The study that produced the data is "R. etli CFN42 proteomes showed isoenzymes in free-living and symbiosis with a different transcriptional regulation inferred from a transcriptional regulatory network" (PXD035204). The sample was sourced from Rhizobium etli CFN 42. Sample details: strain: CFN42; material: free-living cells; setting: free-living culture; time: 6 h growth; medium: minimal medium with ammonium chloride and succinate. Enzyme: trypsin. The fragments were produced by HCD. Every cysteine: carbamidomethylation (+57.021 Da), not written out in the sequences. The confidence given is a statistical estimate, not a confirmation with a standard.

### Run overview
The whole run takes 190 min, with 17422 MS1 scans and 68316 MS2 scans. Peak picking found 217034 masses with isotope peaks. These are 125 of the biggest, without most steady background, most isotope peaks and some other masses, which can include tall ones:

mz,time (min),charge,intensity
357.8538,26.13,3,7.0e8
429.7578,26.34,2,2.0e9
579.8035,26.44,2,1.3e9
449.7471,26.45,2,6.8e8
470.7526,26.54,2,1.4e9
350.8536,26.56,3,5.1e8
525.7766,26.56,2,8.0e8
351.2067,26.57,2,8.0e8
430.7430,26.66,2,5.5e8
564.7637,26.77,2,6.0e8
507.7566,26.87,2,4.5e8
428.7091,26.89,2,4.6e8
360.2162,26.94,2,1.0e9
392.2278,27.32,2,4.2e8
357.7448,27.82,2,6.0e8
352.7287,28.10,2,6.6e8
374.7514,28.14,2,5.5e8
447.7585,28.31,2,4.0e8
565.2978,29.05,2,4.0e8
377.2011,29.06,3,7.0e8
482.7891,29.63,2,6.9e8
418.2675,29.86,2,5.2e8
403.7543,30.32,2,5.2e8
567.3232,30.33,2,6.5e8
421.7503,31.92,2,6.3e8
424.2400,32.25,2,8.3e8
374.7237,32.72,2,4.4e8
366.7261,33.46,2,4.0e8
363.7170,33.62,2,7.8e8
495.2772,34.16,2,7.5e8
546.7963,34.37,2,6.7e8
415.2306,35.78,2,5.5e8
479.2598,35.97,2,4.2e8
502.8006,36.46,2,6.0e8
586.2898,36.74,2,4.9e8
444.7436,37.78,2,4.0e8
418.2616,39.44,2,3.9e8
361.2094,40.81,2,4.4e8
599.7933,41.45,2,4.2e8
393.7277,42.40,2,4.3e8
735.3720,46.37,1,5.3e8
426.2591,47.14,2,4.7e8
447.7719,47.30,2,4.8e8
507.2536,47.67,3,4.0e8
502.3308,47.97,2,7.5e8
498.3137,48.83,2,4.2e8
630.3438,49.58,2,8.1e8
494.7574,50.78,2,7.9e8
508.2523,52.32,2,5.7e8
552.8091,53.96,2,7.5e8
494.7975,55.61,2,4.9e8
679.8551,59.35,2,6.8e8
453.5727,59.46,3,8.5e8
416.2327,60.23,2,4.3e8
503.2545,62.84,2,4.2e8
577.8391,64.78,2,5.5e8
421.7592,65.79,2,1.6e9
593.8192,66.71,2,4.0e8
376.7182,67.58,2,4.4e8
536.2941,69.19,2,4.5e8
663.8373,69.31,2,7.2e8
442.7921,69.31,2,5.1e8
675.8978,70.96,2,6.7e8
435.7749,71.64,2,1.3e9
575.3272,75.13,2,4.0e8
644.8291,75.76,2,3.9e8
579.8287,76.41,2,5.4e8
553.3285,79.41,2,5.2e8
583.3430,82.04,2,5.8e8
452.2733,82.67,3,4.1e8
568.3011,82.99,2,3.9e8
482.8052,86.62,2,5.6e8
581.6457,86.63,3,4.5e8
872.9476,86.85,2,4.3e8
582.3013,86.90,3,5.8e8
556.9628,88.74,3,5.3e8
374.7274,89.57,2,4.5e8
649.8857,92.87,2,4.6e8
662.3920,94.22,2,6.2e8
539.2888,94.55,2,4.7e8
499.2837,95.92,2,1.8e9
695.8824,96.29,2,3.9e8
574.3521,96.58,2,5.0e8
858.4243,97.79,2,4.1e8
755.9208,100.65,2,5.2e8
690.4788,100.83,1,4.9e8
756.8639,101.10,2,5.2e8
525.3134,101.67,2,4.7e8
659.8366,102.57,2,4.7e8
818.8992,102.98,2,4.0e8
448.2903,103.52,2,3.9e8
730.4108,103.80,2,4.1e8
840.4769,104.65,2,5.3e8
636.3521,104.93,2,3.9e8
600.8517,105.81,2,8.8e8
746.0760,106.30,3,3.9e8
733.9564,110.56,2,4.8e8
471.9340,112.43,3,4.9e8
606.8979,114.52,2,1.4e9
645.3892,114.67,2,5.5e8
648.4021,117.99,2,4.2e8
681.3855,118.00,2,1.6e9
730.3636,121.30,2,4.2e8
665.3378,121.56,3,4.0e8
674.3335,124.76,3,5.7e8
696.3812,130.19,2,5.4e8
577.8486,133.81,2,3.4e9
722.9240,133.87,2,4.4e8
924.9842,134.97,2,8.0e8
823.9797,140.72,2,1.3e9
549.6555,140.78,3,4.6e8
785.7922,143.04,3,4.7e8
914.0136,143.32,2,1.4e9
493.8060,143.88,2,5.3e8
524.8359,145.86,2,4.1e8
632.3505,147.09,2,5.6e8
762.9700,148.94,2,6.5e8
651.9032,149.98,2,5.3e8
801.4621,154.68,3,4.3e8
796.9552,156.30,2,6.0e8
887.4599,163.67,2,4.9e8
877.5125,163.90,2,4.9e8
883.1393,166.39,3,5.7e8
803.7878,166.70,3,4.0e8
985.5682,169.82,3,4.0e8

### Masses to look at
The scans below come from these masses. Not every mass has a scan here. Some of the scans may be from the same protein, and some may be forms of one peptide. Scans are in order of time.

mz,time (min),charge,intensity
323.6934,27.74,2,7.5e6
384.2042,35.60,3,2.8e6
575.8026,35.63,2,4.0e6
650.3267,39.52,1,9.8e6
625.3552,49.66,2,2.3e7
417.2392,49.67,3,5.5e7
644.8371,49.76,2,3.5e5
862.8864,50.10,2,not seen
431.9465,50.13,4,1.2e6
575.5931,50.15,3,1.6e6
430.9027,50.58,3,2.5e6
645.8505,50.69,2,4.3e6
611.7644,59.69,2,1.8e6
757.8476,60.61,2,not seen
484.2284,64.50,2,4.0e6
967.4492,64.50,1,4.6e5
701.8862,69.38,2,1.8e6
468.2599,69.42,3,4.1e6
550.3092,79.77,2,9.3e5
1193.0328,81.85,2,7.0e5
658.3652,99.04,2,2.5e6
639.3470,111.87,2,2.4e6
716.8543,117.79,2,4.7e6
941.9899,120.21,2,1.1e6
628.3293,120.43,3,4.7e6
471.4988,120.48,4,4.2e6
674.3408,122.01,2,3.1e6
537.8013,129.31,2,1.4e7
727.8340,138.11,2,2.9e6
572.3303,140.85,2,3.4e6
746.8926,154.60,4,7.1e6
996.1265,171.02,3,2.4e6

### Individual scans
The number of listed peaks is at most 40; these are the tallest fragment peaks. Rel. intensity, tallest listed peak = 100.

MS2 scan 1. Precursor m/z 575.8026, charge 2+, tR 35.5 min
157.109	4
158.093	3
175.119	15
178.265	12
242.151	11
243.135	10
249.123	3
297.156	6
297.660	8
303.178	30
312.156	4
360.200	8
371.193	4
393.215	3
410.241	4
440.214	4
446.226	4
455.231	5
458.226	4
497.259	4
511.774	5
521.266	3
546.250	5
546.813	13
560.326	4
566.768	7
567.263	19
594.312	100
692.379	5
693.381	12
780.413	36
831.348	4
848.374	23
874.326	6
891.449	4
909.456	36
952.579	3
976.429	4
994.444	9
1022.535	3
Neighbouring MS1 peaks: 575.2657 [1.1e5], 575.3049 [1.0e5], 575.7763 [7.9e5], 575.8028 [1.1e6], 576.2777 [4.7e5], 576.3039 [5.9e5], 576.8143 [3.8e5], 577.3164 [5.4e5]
Proposed sequence: GAIESVPHGQR
Probability correct: 99%
Fragment matches: 175.119 is y1, 303.178 is y2, 360.200 is y3, 497.259 is y4, 594.312 is y5, 297.660 is y5++, 693.381 is y6, 780.413 is y7, 909.456 is y8, 455.231 is y8++, 1022.535 is y9, 511.774 is y9++, 242.151 is b3, 371.193 is b4, 458.226 is b5, 157.109 is y1-H2O, 158.093 is y1-NH3, 891.449 is y8-H2O, 446.226 is y8-H2O++, 440.214 is b5-H2O, 243.135 is int. IE

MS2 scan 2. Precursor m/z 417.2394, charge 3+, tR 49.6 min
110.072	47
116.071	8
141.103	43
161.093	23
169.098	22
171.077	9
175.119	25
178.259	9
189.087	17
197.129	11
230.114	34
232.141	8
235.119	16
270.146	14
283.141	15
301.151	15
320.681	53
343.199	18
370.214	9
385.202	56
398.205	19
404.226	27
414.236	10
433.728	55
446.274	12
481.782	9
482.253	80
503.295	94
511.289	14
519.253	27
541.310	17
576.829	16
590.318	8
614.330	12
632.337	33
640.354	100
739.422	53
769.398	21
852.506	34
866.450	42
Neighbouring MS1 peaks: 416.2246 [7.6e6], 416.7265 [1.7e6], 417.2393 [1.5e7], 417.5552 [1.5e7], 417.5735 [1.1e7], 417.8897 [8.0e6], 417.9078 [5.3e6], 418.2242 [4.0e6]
Proposed sequence: PATQLVHGGTLR
Probability correct: 99%
Fragment matches: 175.119 is y1, 446.274 is y4, 503.295 is y5, 640.354 is y6, 320.681 is y6++, 739.422 is y7, 370.214 is y7++, 852.506 is y8, 541.310 is y10++, 576.829 is y11++, 169.098 is b2, 270.146 is b3, 398.205 is b4, 511.289 is b5, 481.782 is y9-H2O++, 141.103 is a2, 230.114 is int. TQ, 283.141 is int. ATQ-H2O, 301.151 is int. ATQ, 343.199 is int. TQL, 414.236 is int. ATQL, 110.072 is imm H

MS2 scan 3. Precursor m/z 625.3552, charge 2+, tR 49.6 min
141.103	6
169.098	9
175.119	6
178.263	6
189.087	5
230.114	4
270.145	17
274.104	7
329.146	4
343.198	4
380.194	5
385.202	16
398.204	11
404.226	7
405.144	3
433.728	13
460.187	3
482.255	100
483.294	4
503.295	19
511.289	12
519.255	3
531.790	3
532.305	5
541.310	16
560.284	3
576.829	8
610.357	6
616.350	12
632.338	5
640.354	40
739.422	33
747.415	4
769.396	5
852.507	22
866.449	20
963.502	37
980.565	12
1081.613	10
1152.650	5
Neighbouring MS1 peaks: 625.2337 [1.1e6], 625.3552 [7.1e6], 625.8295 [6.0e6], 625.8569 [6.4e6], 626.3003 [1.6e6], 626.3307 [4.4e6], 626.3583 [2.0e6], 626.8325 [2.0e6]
Same neutral mass as scan 2, in a different charge state and at about the same time. Recurring here: scan 2's b5, y1, y5, y6, y7, y8, y10++ and y11++.
Proposed sequence: PATQLVHGGTLR
Probability correct: 99%
Fragment matches: 175.119 is y1, 503.295 is y5, 640.354 is y6, 739.422 is y7, 852.507 is y8, 980.565 is y9, 1081.613 is y10, 541.310 is y10++, 1152.650 is y11, 576.829 is y11++, 169.098 is b2, 270.145 is b3, 398.204 is b4, 511.289 is b5, 610.357 is b6, 747.415 is b7, 532.305 is y10-H2O++, 380.194 is b4-H2O, 141.103 is a2, 483.294 is a5, 616.350 is prec-H2O++, 230.114 is int. TQ, 343.198 is int. TQL

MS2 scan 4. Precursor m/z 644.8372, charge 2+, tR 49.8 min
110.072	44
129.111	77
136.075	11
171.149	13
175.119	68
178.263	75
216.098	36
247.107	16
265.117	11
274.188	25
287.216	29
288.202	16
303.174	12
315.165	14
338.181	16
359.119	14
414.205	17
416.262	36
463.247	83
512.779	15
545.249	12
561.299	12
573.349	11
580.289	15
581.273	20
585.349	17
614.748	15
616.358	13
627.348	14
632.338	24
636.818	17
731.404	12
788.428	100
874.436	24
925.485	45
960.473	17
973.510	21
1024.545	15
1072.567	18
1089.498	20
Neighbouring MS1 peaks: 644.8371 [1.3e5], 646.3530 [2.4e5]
Proposed sequence: YTVHGVAGTEVR
Probability correct: 99%
Fragment matches: 175.119 is y1, 274.188 is y2, 561.299 is y5, 632.338 is y6, 731.404 is y7, 788.428 is y8, 925.485 is y9, 463.247 is y9++, 1024.545 is y10, 512.779 is y10++, 265.117 is b2, 247.107 is b2-H2O, 338.181 is int. TVH, 110.072 is imm H, 136.075 is imm Y

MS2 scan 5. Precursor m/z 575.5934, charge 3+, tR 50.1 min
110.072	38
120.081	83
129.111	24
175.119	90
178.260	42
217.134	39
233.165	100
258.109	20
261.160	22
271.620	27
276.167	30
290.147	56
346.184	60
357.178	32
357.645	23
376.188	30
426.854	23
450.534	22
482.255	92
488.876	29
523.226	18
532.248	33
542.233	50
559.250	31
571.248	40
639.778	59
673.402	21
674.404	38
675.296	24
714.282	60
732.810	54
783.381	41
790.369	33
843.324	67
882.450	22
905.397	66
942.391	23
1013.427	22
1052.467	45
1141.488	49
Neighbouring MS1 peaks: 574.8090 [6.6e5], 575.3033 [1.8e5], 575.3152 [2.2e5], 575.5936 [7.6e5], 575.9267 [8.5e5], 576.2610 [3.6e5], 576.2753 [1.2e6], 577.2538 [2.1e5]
Proposed sequence: FLDAHGAAVEGDHDDR
Probability correct: 99%
Fragment matches: 175.119 is y1, 290.147 is y2, 542.233 is y4, 271.620 is y4++, 714.282 is y6, 357.645 is y6++, 843.324 is y7, 942.391 is y8, 1013.427 is y9, 1141.488 is y11, 571.248 is y11++, 639.778 is y12++, 675.296 is y13++, 450.534 is y13+++, 732.810 is y14++, 488.876 is y14+++, 261.160 is b2, 376.188 is b3, 783.381 is b8, 882.450 is b9, 233.165 is a2, 357.178 is int. AVEG, 110.072 is imm H, 120.081 is imm F

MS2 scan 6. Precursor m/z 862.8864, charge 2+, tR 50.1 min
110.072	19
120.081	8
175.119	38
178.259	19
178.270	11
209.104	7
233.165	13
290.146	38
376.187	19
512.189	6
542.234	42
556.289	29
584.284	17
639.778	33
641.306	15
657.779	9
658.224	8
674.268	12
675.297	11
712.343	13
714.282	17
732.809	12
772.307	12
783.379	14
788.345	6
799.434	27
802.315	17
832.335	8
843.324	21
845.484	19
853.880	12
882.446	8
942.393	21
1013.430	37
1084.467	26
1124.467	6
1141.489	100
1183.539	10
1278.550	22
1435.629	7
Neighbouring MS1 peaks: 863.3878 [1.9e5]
The same neutral mass as scan 5, in a different charge state and at about the same time. The peaks in common include that scan's y6, y7, y8, y9, y11, y12++, y13++ and y14++.
Proposed sequence: FLDAHGAAVEGDHDDR
Probability correct: 99%
Fragment matches: 175.119 is y1, 290.146 is y2, 542.234 is y4, 714.282 is y6, 843.324 is y7, 942.393 is y8, 1013.430 is y9, 1084.467 is y10, 1141.489 is y11, 1278.550 is y12, 639.778 is y12++, 675.297 is y13++, 732.809 is y14++, 376.187 is b3, 584.284 is b5, 641.306 is b6, 712.343 is b7, 783.379 is b8, 882.446 is b9, 1183.539 is b12, 1435.629 is b14, 1124.467 is y11-NH3, 233.165 is a2, 556.289 is a5, 853.880 is prec-H2O++, 209.104 is int. AH, 110.072 is imm H, 120.081 is imm F

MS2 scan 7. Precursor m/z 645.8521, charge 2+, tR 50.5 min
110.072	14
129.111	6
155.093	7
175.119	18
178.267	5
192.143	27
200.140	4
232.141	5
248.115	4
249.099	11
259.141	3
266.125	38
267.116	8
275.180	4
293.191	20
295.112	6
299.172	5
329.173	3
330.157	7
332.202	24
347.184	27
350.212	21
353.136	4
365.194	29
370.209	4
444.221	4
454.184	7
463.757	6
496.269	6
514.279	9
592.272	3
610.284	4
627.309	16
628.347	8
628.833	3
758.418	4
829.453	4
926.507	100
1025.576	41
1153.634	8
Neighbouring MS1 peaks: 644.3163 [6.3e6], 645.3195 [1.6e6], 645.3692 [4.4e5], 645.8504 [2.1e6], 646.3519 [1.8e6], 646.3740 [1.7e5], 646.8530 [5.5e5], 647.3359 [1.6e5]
Proposed sequence: HQVPAGGALAVDR
Probability correct: 99%
Fragment matches: 175.119 is y1, 758.418 is y8, 829.453 is y9, 926.507 is y10, 463.757 is y10++, 1025.576 is y11, 1153.634 is y12, 266.125 is b2, 365.194 is b3, 248.115 is b2-H2O, 249.099 is b2-NH3, 347.184 is b3-H2O, 299.172 is int. GGAL, 110.072 is imm H

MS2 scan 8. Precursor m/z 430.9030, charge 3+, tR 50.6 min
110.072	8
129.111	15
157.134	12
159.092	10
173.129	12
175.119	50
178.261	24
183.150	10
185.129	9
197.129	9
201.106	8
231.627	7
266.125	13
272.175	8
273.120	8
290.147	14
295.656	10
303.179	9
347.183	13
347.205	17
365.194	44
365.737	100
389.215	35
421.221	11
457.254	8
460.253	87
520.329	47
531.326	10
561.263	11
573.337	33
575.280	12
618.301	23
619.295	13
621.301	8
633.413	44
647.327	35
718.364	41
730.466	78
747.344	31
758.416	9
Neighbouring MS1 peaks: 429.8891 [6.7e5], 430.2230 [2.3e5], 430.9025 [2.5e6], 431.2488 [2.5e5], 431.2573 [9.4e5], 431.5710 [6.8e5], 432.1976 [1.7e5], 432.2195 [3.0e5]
Same neutral mass as scan 7, at another charge and at about the same time. The peaks in common include scan 7's b2, b3, y1 and y8.
Proposed sequence: HQVPAGGALAVDR
Probability correct: 99%
Fragment matches: 175.119 is y1, 290.147 is y2, 389.215 is y3, 460.253 is y4, 573.337 is y5, 758.416 is y8, 266.125 is b2, 365.194 is b3, 231.627 is b4++, 295.656 is b6++, 647.327 is b7, 718.364 is b8, 273.120 is y2-NH3, 347.183 is b3-H2O, 157.134 is int. AL-CO, 185.129 is int. AL, 197.129 is int. VP, 110.072 is imm H

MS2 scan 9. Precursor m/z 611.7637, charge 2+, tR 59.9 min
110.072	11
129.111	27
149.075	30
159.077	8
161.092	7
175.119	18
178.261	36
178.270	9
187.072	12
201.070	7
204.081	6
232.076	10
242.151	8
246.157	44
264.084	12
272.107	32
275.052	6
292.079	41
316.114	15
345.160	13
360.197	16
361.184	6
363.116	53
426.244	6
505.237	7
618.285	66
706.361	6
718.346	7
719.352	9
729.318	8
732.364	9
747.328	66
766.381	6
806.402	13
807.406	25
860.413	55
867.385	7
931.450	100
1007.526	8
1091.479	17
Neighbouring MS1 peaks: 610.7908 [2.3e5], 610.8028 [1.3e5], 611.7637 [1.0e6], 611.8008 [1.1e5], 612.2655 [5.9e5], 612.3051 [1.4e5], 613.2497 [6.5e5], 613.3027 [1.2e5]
Proposed sequence: MCALEGAEDAR
Probability correct: 99%
Fragment matches: 175.119 is y1, 246.157 is y2, 361.184 is y3, 618.285 is y6, 747.328 is y7, 860.413 is y8, 931.450 is y9, 1091.479 is y10, 292.079 is b2, 363.116 is b3, 729.318 is y7-H2O, 264.084 is a2, 159.077 is int. EG-CO, 187.072 is int. EG, 204.081 is int. CA-CO, 232.076 is int. CA, 316.114 is int. AED, 345.160 is int. CAL

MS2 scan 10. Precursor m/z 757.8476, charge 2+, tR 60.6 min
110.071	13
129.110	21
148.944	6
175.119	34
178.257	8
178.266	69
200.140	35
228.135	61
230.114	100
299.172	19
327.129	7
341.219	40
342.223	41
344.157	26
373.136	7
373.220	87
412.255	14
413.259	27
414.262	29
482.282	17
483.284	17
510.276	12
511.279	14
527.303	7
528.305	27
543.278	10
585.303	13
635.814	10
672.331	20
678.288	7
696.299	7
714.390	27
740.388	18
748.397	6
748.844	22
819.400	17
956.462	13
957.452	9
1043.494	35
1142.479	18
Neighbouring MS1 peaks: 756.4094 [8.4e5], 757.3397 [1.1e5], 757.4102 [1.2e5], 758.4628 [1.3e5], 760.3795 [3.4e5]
Proposed sequence: EDGAVSHFSPDPTR
Probability correct: 99%
Fragment matches: 175.119 is y1, 373.220 is y3, 585.303 is y5, 672.331 is y6, 819.400 is y7, 956.462 is y8, 1043.494 is y9, 635.814 is y12++, 373.136 is b4, 696.299 is b7, 1142.479 is b11, 678.288 is b7-H2O, 748.844 is prec-H2O++, 228.135 is int. GAV, 110.071 is imm H

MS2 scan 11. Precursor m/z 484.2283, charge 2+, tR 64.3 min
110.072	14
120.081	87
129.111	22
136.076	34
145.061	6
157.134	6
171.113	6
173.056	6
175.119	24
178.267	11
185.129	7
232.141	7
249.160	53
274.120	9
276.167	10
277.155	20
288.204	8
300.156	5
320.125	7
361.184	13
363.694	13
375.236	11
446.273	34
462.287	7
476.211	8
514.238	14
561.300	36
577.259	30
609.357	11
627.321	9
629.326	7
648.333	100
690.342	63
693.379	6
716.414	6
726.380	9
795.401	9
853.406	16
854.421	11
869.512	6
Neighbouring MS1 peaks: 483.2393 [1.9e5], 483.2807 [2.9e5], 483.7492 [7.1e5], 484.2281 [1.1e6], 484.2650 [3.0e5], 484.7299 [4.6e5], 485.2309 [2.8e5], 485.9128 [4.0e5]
Proposed sequence: DGFSDAVTR
Probability correct: 99%
Fragment matches: 175.119 is y1, 276.167 is y2, 375.236 is y3, 446.273 is y4, 561.300 is y5, 648.333 is y6, 795.401 is y7, 173.056 is b2, 320.125 is b3, 145.061 is a2, 171.113 is int. AV, 120.081 is imm F
Likely also present: LYLTDEGR, charge 2, m/z 483.75; its peaks: 232.141 is y2, 277.155 is b2, 361.184 is y3, 476.211 is y4, 577.259 is y5, 690.342 is y6, 853.406 is y7

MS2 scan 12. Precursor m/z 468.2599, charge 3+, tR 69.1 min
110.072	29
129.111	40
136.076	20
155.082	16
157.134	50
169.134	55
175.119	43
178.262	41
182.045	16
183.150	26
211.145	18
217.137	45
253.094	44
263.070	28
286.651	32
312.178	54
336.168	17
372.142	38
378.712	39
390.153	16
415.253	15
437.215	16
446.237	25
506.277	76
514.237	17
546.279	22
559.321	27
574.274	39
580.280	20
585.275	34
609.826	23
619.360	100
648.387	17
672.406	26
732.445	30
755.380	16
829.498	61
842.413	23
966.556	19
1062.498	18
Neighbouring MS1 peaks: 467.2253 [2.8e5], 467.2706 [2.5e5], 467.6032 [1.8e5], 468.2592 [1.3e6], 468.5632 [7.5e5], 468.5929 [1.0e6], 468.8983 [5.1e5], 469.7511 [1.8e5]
Proposed sequence: AIHDHPLITVMR
Probability correct: 99%
Fragment matches: 175.119 is y1, 506.277 is y4, 619.360 is y5, 732.445 is y6, 829.498 is y7, 415.253 is y7++, 966.556 is y8, 609.826 is y10++, 437.215 is b4, 574.274 is b5, 336.168 is b6++, 157.134 is a2, 546.279 is a5, 183.150 is int. PL-CO, 211.145 is int. PL, 253.094 is int. HD, 390.153 is int. HDH, 110.072 is imm H

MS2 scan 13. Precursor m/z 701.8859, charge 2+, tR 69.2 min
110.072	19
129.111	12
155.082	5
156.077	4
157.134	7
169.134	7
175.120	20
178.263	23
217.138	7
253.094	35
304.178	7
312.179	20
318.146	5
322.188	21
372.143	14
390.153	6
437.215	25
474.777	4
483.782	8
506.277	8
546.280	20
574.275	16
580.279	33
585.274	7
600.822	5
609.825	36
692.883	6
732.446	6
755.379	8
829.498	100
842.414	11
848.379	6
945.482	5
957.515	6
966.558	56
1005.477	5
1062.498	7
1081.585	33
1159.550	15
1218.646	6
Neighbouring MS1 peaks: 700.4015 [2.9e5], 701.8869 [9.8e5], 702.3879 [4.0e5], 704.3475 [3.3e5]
The same neutral mass as scan 12, at another charge and at about the same time. The peaks in common include scan 12's b4, b5, y1, y4, y6, y7, y8 and y10++.
Proposed sequence: AIHDHPLITVMR
Probability correct: 99%
Fragment matches: 175.120 is y1, 506.277 is y4, 732.446 is y6, 829.498 is y7, 966.558 is y8, 483.782 is y8++, 1081.585 is y9, 1218.646 is y10, 609.825 is y10++, 322.188 is b3, 437.215 is b4, 574.275 is b5, 474.777 is y8-H2O++, 600.822 is y10-H2O++, 304.178 is b3-H2O, 157.134 is a2, 546.280 is a5, 692.883 is prec-H2O++, 253.094 is int. HD, 390.153 is int. HDH, 110.072 is imm H
Likely also present: LMPGYSGIASDHR, charge 2, m/z 702.34; its peaks: 312.179 is y2, 585.274 is y5, 755.379 is y7, 842.414 is y8, 1005.477 is y9, 1062.498 is y10, 1159.550 is y11

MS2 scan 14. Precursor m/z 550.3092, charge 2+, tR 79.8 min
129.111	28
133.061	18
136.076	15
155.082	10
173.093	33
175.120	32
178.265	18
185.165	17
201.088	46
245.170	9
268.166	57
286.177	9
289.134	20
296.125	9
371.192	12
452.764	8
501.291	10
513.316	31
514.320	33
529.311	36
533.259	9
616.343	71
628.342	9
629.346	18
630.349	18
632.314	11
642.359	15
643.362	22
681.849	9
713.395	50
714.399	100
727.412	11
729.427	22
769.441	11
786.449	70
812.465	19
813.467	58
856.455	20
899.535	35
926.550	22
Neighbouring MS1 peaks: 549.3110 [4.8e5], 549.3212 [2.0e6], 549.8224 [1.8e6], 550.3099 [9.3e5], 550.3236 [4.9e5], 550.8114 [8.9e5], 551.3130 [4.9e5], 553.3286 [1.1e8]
Proposed sequence: AELGISPGTVR
Probability correct: 99%
Fragment matches: 175.120 is y1, 529.311 is y5, 616.343 is y6, 729.427 is y7, 786.449 is y8, 899.535 is y9, 201.088 is b2, 371.192 is b4, 173.093 is a2, 286.177 is a3

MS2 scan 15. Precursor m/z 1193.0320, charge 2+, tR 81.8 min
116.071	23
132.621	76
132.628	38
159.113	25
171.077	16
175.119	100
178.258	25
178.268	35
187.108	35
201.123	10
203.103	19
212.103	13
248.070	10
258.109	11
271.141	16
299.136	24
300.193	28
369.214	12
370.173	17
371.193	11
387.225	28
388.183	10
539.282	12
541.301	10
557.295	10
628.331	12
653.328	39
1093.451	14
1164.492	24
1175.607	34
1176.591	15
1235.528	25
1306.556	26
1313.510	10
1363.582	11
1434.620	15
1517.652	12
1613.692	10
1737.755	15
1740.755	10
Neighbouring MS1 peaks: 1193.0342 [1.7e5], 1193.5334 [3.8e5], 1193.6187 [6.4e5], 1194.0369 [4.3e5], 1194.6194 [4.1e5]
Proposed sequence: SVLSCTPNCEQHAQQAAAGATSP
Probability correct: 90%
Fragment matches: 116.071 is y1, 203.103 is y2, 1737.755 is y17, 187.108 is b2, 300.193 is b3, 387.225 is b4, 1740.755 is b15, 369.214 is b4-H2O, 159.113 is a2, 271.141 is int. QAA

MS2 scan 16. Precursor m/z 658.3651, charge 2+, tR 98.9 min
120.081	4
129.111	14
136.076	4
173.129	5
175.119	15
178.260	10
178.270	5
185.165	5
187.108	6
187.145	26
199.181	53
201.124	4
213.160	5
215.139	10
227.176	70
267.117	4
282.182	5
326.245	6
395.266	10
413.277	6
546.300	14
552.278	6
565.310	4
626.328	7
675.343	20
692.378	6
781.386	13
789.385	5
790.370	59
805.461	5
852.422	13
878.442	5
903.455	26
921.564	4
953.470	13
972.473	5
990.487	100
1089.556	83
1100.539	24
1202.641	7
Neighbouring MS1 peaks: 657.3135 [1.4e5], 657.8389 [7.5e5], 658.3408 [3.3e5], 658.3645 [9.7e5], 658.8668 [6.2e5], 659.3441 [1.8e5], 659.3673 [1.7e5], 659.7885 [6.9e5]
Proposed sequence: ILVSIDEGNTVR
Probability correct: 99%
Fragment matches: 175.119 is y1, 546.300 is y5, 675.343 is y6, 790.370 is y7, 903.455 is y8, 990.487 is y9, 1089.556 is y10, 1202.641 is y11, 227.176 is b2, 326.245 is b3, 413.277 is b4, 972.473 is y9-H2O, 395.266 is b4-H2O, 199.181 is a2, 173.129 is int. SI-CO, 185.165 is int. LV-CO, 187.108 is int. VS, 201.124 is int. SI, 213.160 is int. LV
Likely also present: TIFTASEAGVYR, charge 2, m/z 657.84; its peaks: 215.139 is b2, 565.310 is y5, 781.386 is y7, 852.422 is y8, 953.470 is y9, 1100.539 is y10

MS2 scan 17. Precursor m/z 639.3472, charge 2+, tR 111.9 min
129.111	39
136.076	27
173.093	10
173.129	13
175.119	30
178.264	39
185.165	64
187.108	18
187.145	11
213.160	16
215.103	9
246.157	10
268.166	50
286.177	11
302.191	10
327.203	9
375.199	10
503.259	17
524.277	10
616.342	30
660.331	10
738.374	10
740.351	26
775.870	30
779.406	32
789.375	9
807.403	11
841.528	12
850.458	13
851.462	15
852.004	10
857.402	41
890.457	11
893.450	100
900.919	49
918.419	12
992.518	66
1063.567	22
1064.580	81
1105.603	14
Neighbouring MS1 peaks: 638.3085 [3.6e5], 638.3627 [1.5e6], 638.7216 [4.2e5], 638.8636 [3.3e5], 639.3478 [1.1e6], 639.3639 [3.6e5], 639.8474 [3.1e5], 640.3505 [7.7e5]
Proposed sequence: ATIVNYLQEAR
Probability correct: 99%
Fragment matches: 175.119 is y1, 246.157 is y2, 375.199 is y3, 503.259 is y4, 616.342 is y5, 779.406 is y6, 893.450 is y7, 992.518 is y8, 1105.603 is y9, 173.093 is b2, 286.177 is b3, 268.166 is b3-H2O, 185.165 is int. IV-CO, 213.160 is int. IV, 327.203 is int. IVN, 136.076 is imm Y

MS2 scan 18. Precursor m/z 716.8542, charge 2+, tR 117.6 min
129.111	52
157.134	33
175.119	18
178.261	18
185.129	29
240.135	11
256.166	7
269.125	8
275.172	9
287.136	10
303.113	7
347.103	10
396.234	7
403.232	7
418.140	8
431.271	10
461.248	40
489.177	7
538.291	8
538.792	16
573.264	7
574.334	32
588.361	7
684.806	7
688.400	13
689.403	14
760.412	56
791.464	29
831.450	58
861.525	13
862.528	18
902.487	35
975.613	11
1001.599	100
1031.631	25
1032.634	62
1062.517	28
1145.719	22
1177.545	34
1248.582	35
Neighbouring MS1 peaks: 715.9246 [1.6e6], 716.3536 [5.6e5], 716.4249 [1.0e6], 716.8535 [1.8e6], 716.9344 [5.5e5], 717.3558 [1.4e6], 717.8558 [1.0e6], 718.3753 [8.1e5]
Proposed sequence: ALADCAAWLGQTR
Probability correct: 99%
Fragment matches: 175.119 is y1, 461.248 is y4, 574.334 is y5, 760.412 is y6, 831.450 is y7, 902.487 is y8, 1062.517 is y9, 1177.545 is y10, 1248.582 is y11, 185.129 is b2, 256.166 is b3, 157.134 is a2, 269.125 is int. GQT-H2O, 287.136 is int. GQT, 303.113 is int. CAA, 347.103 is int. ADC, 418.140 is int. ADCA

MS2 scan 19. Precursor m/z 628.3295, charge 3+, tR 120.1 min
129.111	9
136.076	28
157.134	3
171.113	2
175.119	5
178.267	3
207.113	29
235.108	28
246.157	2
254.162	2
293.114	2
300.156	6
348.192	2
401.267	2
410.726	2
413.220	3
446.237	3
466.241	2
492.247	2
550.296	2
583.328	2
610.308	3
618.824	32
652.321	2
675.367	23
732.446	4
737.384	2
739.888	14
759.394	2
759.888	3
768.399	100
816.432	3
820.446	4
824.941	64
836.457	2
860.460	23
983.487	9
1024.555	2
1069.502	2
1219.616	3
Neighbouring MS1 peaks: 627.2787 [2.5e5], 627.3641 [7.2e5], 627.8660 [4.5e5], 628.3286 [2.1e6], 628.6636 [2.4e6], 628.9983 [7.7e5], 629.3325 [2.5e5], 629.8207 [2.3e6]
Proposed sequence: YAIGEIPRPPHWSGFR
Probability correct: 99%
Fragment matches: 175.119 is y1, 466.241 is y4, 652.321 is y5, 983.487 is y8, 492.247 is y8++, 618.824 is y10++, 675.367 is y11++, 739.888 is y12++, 768.399 is y13++, 824.941 is y14++, 550.296 is y14+++, 860.460 is y15++, 235.108 is b2, 348.192 is b3, 1219.616 is y10-NH3, 610.308 is y10-NH3++, 759.394 is y13-H2O++, 759.888 is y13-NH3++, 816.432 is y14-NH3++, 207.113 is a2, 171.113 is int. IG, 254.162 is int. PR, 300.156 is int. IGE, 136.076 is imm Y

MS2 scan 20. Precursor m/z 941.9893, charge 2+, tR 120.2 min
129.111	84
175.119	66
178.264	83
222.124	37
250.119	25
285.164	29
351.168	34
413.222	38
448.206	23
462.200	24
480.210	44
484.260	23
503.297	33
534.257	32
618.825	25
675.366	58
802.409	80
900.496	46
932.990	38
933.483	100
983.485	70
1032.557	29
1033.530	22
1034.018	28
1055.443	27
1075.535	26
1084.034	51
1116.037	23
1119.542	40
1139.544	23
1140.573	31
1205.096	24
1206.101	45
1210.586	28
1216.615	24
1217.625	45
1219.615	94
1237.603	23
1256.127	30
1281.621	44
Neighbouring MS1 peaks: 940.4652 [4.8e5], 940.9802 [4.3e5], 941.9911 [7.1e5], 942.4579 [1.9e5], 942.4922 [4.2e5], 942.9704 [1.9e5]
Same neutral mass as scan 19, at another charge and at about the same time. Shared peaks include that scan's y1, y8, y10++ and y11++.
Proposed sequence: YAIGEIPRPPHWSGFR
Probability correct: 90%
Fragment matches: 175.119 is y1, 983.485 is y8, 618.825 is y10++, 675.366 is y11++, 534.257 is b5, 900.496 is b8, 1219.615 is y10-NH3, 932.990 is prec-H2O++, 933.483 is prec-NH3++

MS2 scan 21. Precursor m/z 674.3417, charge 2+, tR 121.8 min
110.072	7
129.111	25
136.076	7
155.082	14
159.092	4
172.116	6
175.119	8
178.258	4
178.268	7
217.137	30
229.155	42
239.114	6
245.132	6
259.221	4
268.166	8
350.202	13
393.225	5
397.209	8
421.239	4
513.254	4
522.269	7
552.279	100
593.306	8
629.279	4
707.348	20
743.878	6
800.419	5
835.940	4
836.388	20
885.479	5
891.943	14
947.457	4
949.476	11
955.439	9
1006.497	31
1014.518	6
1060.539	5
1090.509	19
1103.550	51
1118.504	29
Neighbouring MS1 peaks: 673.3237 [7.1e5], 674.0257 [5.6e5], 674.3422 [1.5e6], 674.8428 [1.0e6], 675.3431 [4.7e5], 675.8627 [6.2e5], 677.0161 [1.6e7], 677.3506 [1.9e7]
Proposed sequence: MIPGLENAEFAR
Probability correct: 99%
Fragment matches: 175.119 is y1, 393.225 is y3, 522.269 is y4, 593.306 is y5, 707.348 is y6, 836.388 is y7, 949.476 is y8, 1006.497 is y9, 1103.550 is y10, 552.279 is y10++, 245.132 is b2, 217.137 is a2, 155.082 is int. PG, 268.166 is int. IPG, 397.209 is int. PGLE

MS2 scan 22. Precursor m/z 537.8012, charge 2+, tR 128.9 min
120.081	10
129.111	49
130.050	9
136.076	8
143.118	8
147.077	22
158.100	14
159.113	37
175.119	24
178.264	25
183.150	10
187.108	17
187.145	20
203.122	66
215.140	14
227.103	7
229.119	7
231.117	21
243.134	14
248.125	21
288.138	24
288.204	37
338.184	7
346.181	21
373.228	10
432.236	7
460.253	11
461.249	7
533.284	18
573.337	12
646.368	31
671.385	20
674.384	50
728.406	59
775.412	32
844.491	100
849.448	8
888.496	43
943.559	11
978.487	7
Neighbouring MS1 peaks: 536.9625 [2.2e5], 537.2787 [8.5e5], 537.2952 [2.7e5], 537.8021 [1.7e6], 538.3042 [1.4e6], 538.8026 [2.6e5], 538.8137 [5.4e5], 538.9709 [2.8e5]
Proposed sequence: MVGITLGDLR
Probability correct: 99%
Fragment matches: 175.119 is y1, 288.204 is y2, 460.253 is y4, 573.337 is y5, 674.384 is y6, 844.491 is y8, 943.559 is y9, 231.117 is b2, 288.138 is b3, 203.122 is a2

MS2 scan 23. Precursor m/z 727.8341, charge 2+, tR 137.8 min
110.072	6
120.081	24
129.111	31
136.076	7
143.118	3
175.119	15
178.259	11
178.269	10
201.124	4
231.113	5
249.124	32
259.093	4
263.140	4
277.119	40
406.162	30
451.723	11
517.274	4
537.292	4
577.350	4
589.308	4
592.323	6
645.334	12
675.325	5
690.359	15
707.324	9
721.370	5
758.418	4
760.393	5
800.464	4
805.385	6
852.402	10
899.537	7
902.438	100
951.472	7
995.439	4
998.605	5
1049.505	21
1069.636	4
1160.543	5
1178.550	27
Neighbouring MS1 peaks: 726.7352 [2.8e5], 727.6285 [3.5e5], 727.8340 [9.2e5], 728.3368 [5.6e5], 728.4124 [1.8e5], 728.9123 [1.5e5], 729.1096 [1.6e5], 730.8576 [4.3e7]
Proposed sequence: FEEFPDTEVWR
Probability correct: 99%
Fragment matches: 175.119 is y1, 589.308 is y4, 690.359 is y5, 805.385 is y6, 902.438 is y7, 451.723 is y7++, 1049.505 is y8, 1178.550 is y9, 277.119 is b2, 406.162 is b3, 1160.543 is y9-H2O, 249.124 is a2, 259.093 is int. EE, 120.081 is imm F

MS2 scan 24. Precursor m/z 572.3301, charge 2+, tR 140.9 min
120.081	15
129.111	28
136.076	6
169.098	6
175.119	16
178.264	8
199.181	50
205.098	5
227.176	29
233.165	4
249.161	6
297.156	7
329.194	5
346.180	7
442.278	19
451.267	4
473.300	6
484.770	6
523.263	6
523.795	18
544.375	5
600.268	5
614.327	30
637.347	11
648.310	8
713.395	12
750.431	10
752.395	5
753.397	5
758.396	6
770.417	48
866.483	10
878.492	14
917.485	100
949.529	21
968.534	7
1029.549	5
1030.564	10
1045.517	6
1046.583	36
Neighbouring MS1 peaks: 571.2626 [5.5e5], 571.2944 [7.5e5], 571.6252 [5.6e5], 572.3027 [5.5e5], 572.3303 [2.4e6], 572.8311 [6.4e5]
Proposed sequence: ILFGVGDLGPR
Probability correct: 99%
Fragment matches: 175.119 is y1, 329.194 is y3, 442.278 is y4, 614.327 is y6, 713.395 is y7, 770.417 is y8, 917.485 is y9, 1030.564 is y10, 227.176 is b2, 753.397 is y8-NH3, 199.181 is a2, 205.098 is int. FG, 120.081 is imm F

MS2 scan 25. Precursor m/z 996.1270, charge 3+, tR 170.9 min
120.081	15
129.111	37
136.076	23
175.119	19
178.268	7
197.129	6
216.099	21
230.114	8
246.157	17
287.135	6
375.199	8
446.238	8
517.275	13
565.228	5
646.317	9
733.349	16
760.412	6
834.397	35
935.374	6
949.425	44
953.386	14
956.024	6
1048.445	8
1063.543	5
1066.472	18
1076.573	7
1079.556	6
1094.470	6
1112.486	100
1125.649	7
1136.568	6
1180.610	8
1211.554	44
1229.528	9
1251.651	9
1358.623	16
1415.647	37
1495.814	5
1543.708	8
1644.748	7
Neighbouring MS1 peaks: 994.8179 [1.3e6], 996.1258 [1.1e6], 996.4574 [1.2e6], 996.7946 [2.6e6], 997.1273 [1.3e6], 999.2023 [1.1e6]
Proposed sequence: SQYGETSEAIYLTQGFVYDTSEAAEAR
Probability correct: 99%
Fragment matches: 175.119 is y1, 246.157 is y2, 375.199 is y3, 446.238 is y4, 517.275 is y5, 646.317 is y6, 733.349 is y7, 834.397 is y8, 949.425 is y9, 1112.486 is y10, 1211.554 is y11, 1358.623 is y12, 1415.647 is y13, 1543.708 is y14, 1644.748 is y15, 216.099 is b2, 565.228 is b5, 953.386 is b9, 1066.472 is b10, 1229.528 is b11, 1094.470 is y10-H2O, 935.374 is b9-H2O, 230.114 is int. TQ, 287.135 is int. TQG, 120.081 is imm F, 136.076 is imm Y

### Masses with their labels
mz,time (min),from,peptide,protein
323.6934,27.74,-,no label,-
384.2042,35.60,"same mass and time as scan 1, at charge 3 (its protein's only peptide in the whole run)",GAIESVPHGQR,"Probable amino acid ABC transporter, permease protein (Q2K7I8) (rests on one peptide)"
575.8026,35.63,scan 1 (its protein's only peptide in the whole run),GAIESVPHGQR,"Probable amino acid ABC transporter, permease protein (Q2K7I8) (rests on one peptide)"
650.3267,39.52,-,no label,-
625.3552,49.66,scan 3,PATQLVHGGTLR,metZ
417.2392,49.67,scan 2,PATQLVHGGTLR,metZ
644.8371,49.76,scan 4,YTVHGVAGTEVR,alpha-L-rhamnosidase (Q2K189)
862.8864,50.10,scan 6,FLDAHGAAVEGDHDDR,"Transcriptional regulator protein, AsnC/GntR family (Q2K2B1)"
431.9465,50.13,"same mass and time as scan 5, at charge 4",FLDAHGAAVEGDHDDR,"Transcriptional regulator protein, AsnC/GntR family (Q2K2B1)"
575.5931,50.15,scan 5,FLDAHGAAVEGDHDDR,"Transcriptional regulator protein, AsnC/GntR family (Q2K2B1)"
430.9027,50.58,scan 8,HQVPAGGALAVDR,trmFO
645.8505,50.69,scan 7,HQVPAGGALAVDR,trmFO
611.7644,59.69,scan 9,MCALEGAEDAR,metZ
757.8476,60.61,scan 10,EDGAVSHFSPDPTR,alpha-L-rhamnosidase (Q2K189)
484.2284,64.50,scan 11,DGFSDAVTR,trmFO
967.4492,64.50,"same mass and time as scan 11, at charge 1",DGFSDAVTR,trmFO
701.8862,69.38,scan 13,AIHDHPLITVMR,trmFO
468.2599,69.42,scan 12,AIHDHPLITVMR,trmFO
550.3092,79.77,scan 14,AELGISPGTVR,metZ
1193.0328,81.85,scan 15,SVLSCTPNCEQHAQQAAAGATSP,Hypothetical conserved protein (Q2KDR1)
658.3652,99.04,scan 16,ILVSIDEGNTVR,Hypothetical conserved protein (Q2KDR1)
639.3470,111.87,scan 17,ATIVNYLQEAR,"Transcriptional regulator protein, AsnC/GntR family (Q2K2B1)"
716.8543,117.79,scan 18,ALADCAAWLGQTR,trmFO
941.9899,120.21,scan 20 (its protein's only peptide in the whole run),YAIGEIPRPPHWSGFR,pdxH (rests on one peptide)
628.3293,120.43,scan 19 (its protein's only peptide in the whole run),YAIGEIPRPPHWSGFR,pdxH (rests on one peptide)
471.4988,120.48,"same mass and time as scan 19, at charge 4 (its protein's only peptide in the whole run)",YAIGEIPRPPHWSGFR,pdxH (rests on one peptide)
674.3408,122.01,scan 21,MIPGLENAEFAR,trmFO
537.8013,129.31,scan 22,MVGITLGDLR,"Transcriptional regulator protein, AsnC/GntR family (Q2K2B1)"
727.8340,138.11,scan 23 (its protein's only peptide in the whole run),FEEFPDTEVWR,Hypothetical conserved protein (Q2K1F7) (rests on one peptide)
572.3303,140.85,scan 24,ILFGVGDLGPR,"Transcriptional regulator protein, AsnC/GntR family (Q2K2B1)"
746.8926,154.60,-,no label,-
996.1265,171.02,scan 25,SQYGETSEAIYLTQGFVYDTSEAAEAR,metZ

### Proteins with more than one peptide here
- Scans 2, 3, 9, 14 and 25: 4 peptides of O-succinylhomoserine sulfhydrylase (metZ, Q2KCU5). These scans cover residues 7-45, 70-80 and 360-370 of its 394 residues.
- Scans 4 and 10: 2 peptides of alpha-L-rhamnosidase (RHE_PC00040, Q2K189). These scans cover residues 233-244 and 393-406 of its 773 residues.
- Scans 5, 6, 17, 22 and 24: 4 peptides of Transcriptional regulator protein, AsnC/GntR family (RHE_PA00021, Q2K2B1). These scans cover residues 68-78, 236-246 and 276-301 of its 344 residues.
- Scans 7, 8, 11, 12, 13, 18 and 21: 5 peptides of Methylenetetrahydrofolate--tRNA-(uracil-5-)-methyltransferase TrmFO (trmFO, Q2K957). These scans cover residues 92-125, 309-320 and 459-471 of its 477 residues.
- Scans 15 and 16: 2 peptides of Hypothetical conserved protein (RHE_CH00201, Q2KDR1). These scans cover residues 61-72 and 80-102 of its 102 residues.